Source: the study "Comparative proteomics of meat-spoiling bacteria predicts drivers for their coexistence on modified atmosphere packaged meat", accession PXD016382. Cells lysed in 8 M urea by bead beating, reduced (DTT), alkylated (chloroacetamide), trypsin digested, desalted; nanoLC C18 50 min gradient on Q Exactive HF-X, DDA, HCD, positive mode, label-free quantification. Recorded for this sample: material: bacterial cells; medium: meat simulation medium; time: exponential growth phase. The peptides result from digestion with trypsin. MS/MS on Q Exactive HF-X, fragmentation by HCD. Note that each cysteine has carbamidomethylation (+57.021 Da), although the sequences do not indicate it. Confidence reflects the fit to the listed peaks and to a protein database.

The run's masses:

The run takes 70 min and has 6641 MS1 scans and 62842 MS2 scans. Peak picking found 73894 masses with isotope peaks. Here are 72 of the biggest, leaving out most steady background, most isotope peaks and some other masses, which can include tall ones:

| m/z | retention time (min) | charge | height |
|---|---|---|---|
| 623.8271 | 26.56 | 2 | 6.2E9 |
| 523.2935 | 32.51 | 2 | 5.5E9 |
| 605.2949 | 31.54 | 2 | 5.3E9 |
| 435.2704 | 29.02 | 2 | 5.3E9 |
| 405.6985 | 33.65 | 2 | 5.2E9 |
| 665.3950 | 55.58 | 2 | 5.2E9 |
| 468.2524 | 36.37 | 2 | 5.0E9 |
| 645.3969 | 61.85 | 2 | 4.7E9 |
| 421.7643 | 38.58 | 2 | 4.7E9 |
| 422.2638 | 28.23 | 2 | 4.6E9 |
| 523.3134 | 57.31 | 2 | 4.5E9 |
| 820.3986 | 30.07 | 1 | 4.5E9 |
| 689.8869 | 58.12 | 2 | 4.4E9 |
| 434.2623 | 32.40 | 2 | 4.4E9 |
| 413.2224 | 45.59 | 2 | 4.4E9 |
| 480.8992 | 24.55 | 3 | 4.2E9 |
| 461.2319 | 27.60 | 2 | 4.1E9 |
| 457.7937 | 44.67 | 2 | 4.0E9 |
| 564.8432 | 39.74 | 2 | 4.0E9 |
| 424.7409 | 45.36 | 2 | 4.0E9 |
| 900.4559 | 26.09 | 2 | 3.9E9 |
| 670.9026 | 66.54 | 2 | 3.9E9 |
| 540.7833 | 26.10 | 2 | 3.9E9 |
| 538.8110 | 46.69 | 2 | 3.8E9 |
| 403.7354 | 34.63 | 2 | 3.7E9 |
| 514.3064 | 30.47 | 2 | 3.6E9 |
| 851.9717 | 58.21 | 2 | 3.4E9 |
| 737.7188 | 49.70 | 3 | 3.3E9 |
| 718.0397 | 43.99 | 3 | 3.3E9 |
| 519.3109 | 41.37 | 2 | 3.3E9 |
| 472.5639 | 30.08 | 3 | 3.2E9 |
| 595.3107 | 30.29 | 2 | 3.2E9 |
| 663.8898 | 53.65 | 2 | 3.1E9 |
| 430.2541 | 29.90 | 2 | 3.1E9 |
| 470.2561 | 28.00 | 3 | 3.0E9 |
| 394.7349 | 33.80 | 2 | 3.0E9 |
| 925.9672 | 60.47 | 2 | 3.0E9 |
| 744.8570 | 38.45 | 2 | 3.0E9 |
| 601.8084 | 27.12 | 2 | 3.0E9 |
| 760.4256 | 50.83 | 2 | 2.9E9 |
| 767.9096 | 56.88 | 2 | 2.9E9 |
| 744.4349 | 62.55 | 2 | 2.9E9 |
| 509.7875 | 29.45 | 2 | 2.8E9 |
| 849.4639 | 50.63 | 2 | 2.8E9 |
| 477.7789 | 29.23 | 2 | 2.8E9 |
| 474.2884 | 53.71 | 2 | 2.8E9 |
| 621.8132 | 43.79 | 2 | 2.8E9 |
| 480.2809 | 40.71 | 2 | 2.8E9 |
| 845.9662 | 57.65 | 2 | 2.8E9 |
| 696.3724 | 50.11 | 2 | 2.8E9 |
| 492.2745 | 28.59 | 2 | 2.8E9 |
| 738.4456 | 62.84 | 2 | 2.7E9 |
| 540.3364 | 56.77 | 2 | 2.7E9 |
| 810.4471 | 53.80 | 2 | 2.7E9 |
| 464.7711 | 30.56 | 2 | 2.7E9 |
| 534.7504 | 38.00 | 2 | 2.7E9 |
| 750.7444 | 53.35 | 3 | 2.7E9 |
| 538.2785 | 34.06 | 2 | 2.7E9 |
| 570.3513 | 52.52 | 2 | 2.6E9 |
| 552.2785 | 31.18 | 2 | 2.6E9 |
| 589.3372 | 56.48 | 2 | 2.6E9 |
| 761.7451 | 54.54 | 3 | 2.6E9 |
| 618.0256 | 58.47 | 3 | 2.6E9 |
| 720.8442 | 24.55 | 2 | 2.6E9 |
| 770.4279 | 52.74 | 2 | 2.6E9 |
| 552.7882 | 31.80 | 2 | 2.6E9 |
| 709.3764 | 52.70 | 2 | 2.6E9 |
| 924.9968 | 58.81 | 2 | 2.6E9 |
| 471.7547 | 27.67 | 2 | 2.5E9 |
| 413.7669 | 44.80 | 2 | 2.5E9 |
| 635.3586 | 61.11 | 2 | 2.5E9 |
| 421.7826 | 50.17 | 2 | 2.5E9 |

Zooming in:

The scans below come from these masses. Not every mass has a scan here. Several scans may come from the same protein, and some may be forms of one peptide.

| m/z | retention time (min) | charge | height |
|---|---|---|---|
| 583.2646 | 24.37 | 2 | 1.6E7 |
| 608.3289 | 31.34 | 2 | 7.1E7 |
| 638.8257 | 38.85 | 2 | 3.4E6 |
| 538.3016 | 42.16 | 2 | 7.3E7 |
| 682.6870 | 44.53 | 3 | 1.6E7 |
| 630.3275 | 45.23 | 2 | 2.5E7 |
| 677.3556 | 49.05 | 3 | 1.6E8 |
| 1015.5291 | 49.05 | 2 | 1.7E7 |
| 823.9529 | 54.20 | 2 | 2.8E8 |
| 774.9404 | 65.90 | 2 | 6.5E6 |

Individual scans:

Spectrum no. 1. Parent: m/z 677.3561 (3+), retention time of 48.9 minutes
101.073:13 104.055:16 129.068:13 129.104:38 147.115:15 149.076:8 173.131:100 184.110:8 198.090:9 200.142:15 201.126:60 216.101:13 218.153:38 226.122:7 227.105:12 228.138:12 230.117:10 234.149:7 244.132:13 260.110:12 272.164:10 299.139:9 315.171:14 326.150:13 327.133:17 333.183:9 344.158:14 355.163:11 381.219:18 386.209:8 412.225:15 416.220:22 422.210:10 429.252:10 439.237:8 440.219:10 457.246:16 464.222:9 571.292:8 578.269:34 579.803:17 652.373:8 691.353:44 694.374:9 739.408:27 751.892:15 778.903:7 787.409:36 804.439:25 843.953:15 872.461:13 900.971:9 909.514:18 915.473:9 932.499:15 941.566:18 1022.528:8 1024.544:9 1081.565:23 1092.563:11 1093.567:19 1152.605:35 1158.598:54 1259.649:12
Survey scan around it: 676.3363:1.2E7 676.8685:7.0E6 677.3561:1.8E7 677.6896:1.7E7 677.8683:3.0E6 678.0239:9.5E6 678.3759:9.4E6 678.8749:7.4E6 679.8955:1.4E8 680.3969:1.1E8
Plausible peptides:
#1 AGTNLADKTPEQLLNMDAK: very strong, 99%
Protein: Probable manganese-dependent inorganic pyrophosphatase (ppaC, A0AAW9JYZ6)
Interpreted peaks:
  147.115 y1
  218.153 y2
  333.183 y3
  464.222 y4
  578.269 y5
  691.353 y6
  804.439 y7
  932.499 y8
  1158.598 y10
  579.803 y10^2+
  1259.649 y11
  694.374 y12^2+
  751.892 y13^2+
  787.409 y14^2+
  843.953 y15^2+
  900.971 y16^2+
  129.068 b2
  230.117 b3
  344.158 b4
  457.246 b5
  386.209 b8^2+
  872.461 b9
  129.104 y1-H2O
  200.142 y2-H2O
  201.126 y2-NH3
  315.171 y3-H2O
  915.473 y8-NH3
  571.292 y10-NH3^2+
  778.903 y14-NH3^2+
  326.150 b4-H2O
  327.133 b4-NH3
  439.237 b5-H2O
  440.219 b5-NH3
  101.073 a2
  429.252 a5
  198.090 int(TN-H2O)
  216.101 int(TN)
  227.105 int(PE)
  228.138 int(NL)
  244.132 int(DK)
  355.163 int(PEQ)
  416.220 int(ADKT)
  104.055 Imm-M
Probably mixed in: SIAGDGLSTAVFSK, charge 2, m/z 676.87; its peaks: y2 234.149, b3 272.164, y3 381.219, y6 652.373, y7 739.408, y9 909.514, y10 1024.544, y11 1081.565, y12 1152.605

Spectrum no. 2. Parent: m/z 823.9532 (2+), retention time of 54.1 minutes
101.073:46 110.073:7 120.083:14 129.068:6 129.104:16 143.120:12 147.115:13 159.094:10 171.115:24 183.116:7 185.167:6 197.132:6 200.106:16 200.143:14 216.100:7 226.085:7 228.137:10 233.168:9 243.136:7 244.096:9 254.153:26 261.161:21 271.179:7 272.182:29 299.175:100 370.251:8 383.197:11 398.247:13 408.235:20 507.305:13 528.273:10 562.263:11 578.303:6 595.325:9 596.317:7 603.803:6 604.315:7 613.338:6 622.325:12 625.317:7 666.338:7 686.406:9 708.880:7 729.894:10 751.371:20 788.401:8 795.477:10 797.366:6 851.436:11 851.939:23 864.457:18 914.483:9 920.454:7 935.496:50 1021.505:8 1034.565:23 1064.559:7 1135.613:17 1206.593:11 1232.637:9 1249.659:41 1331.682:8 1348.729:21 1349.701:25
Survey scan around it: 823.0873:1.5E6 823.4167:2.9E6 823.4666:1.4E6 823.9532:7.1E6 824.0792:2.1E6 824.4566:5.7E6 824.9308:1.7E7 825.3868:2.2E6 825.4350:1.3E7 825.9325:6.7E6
Plausible peptides:
#1 VAQVNTVAIEDVFNK: very strong, 99%
Protein: Probable manganese-dependent inorganic pyrophosphatase (ppaC, A0AAW9JYZ6)
Interpreted peaks:
  147.115 y1
  261.161 y2
  507.305 y4
  622.325 y5
  751.371 y6
  864.457 y7
  935.496 y8
  1034.565 y9
  1135.613 y10
  1249.659 y11
  1348.729 y12
  171.115 b2
  299.175 b3
  398.247 b4
  613.338 b6
  129.104 y1-H2O
  604.315 y5-H2O
  1232.637 y11-NH3
  729.894 y13-H2O^2+
  595.325 b6-H2O
  596.317 b6-NH3
  143.120 a2
  271.179 a3
  370.251 a4
  200.106 int(AQ)
  200.143 int(QV-CO)
  216.100 int(NT)
  228.137 int(QV)
  243.136 int(IE)
  101.073 Imm-Q
  120.083 Imm-F

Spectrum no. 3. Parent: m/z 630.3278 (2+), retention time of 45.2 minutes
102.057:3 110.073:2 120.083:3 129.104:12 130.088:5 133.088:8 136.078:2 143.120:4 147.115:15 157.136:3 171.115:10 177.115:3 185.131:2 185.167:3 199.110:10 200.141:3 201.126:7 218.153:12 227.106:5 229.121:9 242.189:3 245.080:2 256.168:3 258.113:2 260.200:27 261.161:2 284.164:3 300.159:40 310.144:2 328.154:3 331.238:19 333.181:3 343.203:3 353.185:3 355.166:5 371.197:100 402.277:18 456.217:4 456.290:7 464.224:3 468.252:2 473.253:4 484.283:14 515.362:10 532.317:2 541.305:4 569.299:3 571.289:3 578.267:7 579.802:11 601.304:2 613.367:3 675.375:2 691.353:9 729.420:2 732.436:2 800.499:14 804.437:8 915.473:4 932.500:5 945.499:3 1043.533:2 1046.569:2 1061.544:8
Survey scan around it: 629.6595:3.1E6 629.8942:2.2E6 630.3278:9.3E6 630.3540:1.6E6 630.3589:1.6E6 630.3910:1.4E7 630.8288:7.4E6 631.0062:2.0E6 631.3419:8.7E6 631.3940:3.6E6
Relative to scan 1, the neutral mass is about 770.41 Da lighter. Recurring here: that scan's y2, y3, y4, y5, y6, y7, y8 and y10^2+.
Plausible peptides:
#1 TPEQLLNMDAK: very strong, 99%
Protein: Probable manganese-dependent inorganic pyrophosphatase (ppaC, A0AAW9JYZ6)
Interpreted peaks:
  147.115 y1
  218.153 y2
  333.181 y3
  464.224 y4
  578.267 y5
  691.353 y6
  804.437 y7
  932.500 y8
  1061.544 y9
  579.802 y10^2+
  199.110 b2
  328.154 b3
  456.217 b4
  569.299 b5
  129.104 y1-H2O
  130.088 y1-NH3
  200.141 y2-H2O
  201.126 y2-NH3
  915.473 y8-NH3
  1043.533 y9-H2O
  571.289 y10-NH3^2+
  310.144 b3-H2O
  171.115 a2
  300.159 a3
  541.305 a5
  353.185 int(EQL-H2O)
  355.166 int(PEQ)
  371.197 int(EQL)
  468.252 int(PEQL)
  484.283 int(EQLL)
  102.057 Imm-E

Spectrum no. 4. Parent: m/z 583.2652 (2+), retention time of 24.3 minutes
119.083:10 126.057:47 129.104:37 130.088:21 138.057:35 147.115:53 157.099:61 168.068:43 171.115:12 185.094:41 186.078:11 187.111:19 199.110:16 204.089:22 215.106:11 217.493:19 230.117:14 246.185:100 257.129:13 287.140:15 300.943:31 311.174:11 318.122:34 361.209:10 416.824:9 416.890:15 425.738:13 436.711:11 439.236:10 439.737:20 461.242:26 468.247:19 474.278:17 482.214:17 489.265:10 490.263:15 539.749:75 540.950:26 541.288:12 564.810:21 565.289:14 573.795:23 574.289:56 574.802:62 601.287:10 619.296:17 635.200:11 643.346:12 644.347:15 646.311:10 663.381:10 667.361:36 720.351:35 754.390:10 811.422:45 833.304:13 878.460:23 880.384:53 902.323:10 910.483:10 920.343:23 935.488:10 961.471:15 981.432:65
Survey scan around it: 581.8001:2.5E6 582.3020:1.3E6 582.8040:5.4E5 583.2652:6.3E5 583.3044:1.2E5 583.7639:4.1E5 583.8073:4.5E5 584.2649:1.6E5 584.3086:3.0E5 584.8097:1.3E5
Plausible peptides:
#1 SPTCTEEDVK: very strong, 99%
Protein: Probable manganese-dependent inorganic pyrophosphatase (ppaC, A0AAW9JYZ6)
Interpreted peaks:
  147.115 y1
  246.185 y2
  361.209 y3
  490.263 y4
  619.296 y5
  720.351 y6
  880.384 y7
  981.432 y8
  539.749 y9^2+
  185.094 b2
  920.343 b8
  129.104 y1-H2O
  130.088 y1-NH3
  601.287 y5-H2O
  482.214 y8-H2O^2+
  157.099 a2

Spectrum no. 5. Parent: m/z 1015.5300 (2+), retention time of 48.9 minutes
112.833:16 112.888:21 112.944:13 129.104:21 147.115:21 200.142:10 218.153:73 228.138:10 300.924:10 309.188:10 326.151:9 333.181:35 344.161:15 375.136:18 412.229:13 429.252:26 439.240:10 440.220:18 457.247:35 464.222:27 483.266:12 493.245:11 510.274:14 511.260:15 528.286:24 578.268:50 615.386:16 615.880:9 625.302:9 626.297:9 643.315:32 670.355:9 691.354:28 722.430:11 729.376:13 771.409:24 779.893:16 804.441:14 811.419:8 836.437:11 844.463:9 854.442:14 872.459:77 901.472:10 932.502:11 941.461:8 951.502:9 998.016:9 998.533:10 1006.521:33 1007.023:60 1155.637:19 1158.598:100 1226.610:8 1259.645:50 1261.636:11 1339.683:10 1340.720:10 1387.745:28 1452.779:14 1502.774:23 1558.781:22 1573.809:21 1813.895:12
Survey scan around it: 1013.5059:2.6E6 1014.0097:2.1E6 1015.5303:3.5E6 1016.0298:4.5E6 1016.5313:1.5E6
The same neutral mass as scan 1, in a different charge state and at about the same time. Shared peaks include that scan's y3, y4, y5, y6, y7, y8, y10 and y11.
Plausible peptides:
#1 AGTNLADKTPEQLLNMDAK: very strong, 99%
Protein: Probable manganese-dependent inorganic pyrophosphatase (ppaC, A0AAW9JYZ6)
Interpreted peaks:
  147.115 y1
  218.153 y2
  333.181 y3
  464.222 y4
  578.268 y5
  691.354 y6
  804.441 y7
  932.502 y8
  1158.598 y10
  1259.645 y11
  1387.745 y12
  1502.774 y13
  1573.809 y14
  951.502 y17^2+
  344.161 b4
  457.247 b5
  528.286 b6
  643.315 b7
  771.409 b8
  872.459 b9
  1226.610 b12
  670.355 b13^2+
  1452.779 b14
  129.104 y1-H2O
  200.142 y2-H2O
  326.151 b4-H2O
  439.240 b5-H2O
  440.220 b5-NH3
  510.274 b6-H2O
  511.260 b6-NH3
  625.302 b7-H2O
  854.442 b9-H2O
  429.252 a5
  844.463 a9
  1006.521 p-H2O^2+
  1007.023 p-NH3^2+
  228.138 int(NL)

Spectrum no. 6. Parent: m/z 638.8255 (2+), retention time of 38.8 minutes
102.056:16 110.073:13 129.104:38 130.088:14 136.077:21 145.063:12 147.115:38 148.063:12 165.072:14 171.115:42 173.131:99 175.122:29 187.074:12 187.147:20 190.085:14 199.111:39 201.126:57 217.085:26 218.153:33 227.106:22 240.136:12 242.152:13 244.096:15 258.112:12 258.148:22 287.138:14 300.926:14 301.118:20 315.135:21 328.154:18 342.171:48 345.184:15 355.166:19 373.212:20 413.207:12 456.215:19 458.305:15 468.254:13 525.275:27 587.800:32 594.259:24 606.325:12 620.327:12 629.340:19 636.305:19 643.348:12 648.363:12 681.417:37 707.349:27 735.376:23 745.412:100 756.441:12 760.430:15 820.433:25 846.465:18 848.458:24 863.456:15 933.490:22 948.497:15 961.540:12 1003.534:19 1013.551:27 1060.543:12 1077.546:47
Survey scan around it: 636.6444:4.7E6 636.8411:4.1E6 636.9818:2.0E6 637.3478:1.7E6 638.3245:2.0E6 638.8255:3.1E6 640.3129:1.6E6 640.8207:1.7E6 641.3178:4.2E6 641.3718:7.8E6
Plausible peptides:
#1 TPEQLLNM(ox)DAK picked at isotope +1: very strong, 99%
Protein: Probable manganese-dependent inorganic pyrophosphatase (ppaC, A0AAW9JYZ6)
Interpreted peaks:
  147.115 y1
  218.153 y2
  594.259 y5
  707.349 y6
  820.433 y7
  948.497 y8
  1077.546 y9
  587.800 y10^2+
  199.111 b2
  328.154 b3
  456.215 b4
  129.104 y1-H2O
  130.088 y1-NH3
  201.126 y2-NH3
  643.348 y6-CH4SO
  756.441 y7-CH4SO
  171.115 a2
  606.325 p-CH4SO^2+
  355.166 int(PEQ)
  468.254 int(PEQL)
  102.056 Imm-E

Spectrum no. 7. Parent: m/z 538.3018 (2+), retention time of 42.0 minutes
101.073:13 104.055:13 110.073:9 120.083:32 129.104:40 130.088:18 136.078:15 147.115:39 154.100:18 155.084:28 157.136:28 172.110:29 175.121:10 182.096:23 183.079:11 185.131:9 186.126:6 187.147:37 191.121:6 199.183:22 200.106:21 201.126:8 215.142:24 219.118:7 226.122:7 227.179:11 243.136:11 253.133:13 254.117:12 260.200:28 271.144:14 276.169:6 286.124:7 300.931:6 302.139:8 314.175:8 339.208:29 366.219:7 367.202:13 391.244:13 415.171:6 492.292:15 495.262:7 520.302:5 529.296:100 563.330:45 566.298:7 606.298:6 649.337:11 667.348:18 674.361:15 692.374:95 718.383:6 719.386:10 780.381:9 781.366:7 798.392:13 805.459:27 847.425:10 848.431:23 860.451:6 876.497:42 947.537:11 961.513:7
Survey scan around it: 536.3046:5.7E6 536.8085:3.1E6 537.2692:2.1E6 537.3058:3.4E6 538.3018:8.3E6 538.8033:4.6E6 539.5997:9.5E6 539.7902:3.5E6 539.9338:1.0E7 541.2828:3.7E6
Plausible peptides:
#1 QAAIEATMLK: very strong, 99%
Protein: Probable manganese-dependent inorganic pyrophosphatase (ppaC, A0AAW9JYZ6)
Interpreted peaks:
  147.115 y1
  260.200 y2
  391.244 y3
  492.292 y4
  563.330 y5
  692.374 y6
  805.459 y7
  876.497 y8
  947.537 y9
  200.106 b2
  271.144 b3
  129.104 y1-H2O
  130.088 y1-NH3
  674.361 y6-H2O
  182.096 b2-H2O
  183.079 b2-NH3
  253.133 b3-H2O
  254.117 b3-NH3
  366.219 b4-H2O
  367.202 b4-NH3
  495.262 b5-H2O
  566.298 b6-H2O
  667.348 b7-H2O
  798.392 b8-H2O
  101.073 a1
  172.110 a2
  529.296 p-H2O^2+
  157.136 int(AI-CO)
  185.131 int(AI)
  215.142 int(IE-CO)
  243.136 int(IE)
  302.139 int(EAT)
  314.175 int(AIE)
  104.055 Imm-M

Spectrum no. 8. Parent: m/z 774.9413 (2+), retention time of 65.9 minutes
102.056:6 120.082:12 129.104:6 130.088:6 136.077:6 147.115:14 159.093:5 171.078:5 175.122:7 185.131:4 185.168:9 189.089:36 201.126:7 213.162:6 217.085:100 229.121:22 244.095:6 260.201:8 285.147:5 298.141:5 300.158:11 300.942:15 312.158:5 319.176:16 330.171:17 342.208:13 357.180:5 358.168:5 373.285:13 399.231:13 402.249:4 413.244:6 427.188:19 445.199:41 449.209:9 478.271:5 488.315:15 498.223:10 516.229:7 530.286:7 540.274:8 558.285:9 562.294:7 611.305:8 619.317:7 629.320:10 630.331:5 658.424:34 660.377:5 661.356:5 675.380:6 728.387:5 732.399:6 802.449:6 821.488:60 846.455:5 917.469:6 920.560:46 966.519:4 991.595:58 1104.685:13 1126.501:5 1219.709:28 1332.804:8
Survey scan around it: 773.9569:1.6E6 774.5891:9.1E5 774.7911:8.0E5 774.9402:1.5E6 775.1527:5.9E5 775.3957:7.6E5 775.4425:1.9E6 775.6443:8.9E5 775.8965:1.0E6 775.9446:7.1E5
Plausible peptides:
#1 SEIDLAVYGLDLLK: very strong, 99%
Protein: Probable manganese-dependent inorganic pyrophosphatase (ppaC, A0AAW9JYZ6)
Interpreted peaks:
  147.115 y1
  260.201 y2
  373.285 y3
  488.315 y4
  658.424 y6
  821.488 y7
  920.560 y8
  991.595 y9
  1104.685 y10
  1219.709 y11
  1332.804 y12
  217.085 b2
  330.171 b3
  445.199 b4
  558.285 b5
  629.320 b6
  728.387 b7
  129.104 y1-H2O
  130.088 y1-NH3
  312.158 b3-H2O
  427.188 b4-H2O
  540.274 b5-H2O
  189.089 a2
  530.286 a5
  185.131 int(LA)
  201.126 int(ID-CO)
  229.121 int(ID)
  300.158 int(DLA)
  342.208 int(IDL)
  358.168 int(EID)
  399.231 int(DLAV)
  413.244 int(IDLA)
  449.209 int(YGLD)
  102.056 Imm-E
  136.077 Imm-Y

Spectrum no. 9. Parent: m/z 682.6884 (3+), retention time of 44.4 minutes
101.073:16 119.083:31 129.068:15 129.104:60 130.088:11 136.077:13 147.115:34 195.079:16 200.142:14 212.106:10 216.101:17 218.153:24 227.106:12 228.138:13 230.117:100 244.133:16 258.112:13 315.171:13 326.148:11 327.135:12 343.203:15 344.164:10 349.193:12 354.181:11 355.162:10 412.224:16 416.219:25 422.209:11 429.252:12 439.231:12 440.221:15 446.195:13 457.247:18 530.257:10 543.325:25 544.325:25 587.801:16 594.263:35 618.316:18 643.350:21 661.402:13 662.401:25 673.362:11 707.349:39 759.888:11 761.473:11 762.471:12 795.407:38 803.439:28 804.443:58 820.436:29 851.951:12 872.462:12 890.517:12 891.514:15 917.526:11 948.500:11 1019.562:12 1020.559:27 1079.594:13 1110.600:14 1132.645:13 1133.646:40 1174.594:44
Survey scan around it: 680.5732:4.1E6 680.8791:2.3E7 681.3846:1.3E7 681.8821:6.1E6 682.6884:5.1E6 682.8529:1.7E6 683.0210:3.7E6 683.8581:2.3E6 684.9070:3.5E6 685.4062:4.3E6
Relative to scan 1, this peptide measures about 16.00 Da heavier. Shared peaks include scan 1's b2, b3, b4, b5, b9, y1 and y2. Shifted by that mass: that scan's y5 to 594.263, y6 to 707.349, y7 to 820.436, y8 to 948.500, y10 to 1174.594.
Plausible peptides:
#1 AGTNLADKTPEQLLNM(ox)DAK: very strong, 99%
Protein: Probable manganese-dependent inorganic pyrophosphatase (ppaC, A0AAW9JYZ6)
Interpreted peaks:
  147.115 y1
  218.153 y2
  594.263 y5
  707.349 y6
  354.181 y6^2+
  820.436 y7
  948.500 y8
  1174.594 y10
  587.801 y10^2+
  759.888 y13^2+
  795.407 y14^2+
  851.951 y15^2+
  129.068 b2
  230.117 b3
  344.164 b4
  457.247 b5
  872.462 b9
  129.104 y1-H2O
  130.088 y1-NH3
  200.142 y2-H2O
  315.171 y3-H2O
  416.219 y4-CH4SO
  643.350 y6-CH4SO
  1110.600 y10-CH4SO
  212.106 b3-H2O
  326.148 b4-H2O
  327.135 b4-NH3
  440.221 b5-NH3
  101.073 a2
  429.252 a5
  216.101 int(TN)
  227.106 int(PE)
  228.138 int(NL)
  244.133 int(DK)
  258.112 int(EQ)

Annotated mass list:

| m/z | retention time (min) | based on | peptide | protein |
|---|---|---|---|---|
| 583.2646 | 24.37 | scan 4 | SPTCTEEDVK | ppaC |
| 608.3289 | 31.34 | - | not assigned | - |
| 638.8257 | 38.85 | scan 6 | TPEQLLNM(ox)DAK picked at isotope +1 | ppaC |
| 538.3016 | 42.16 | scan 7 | QAAIEATMLK | ppaC |
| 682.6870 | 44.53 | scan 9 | AGTNLADKTPEQLLNM(ox)DAK | ppaC |
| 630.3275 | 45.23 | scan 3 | TPEQLLNMDAK | ppaC |
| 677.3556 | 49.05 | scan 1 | AGTNLADKTPEQLLNMDAK | ppaC |
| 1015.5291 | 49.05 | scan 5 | AGTNLADKTPEQLLNMDAK | ppaC |
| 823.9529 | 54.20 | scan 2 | VAQVNTVAIEDVFNK | ppaC |
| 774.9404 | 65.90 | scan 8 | SEIDLAVYGLDLLK | ppaC |

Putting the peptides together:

- Scans 1, 2, 3, 4, 5, 6, 7, 8 and 9: 6 peptides of Probable manganese-dependent inorganic pyrophosphatase (ppaC, A0AAW9JYZ6). These scans cover residues 155-164, 173-205 and 216-240 of its 308 residues.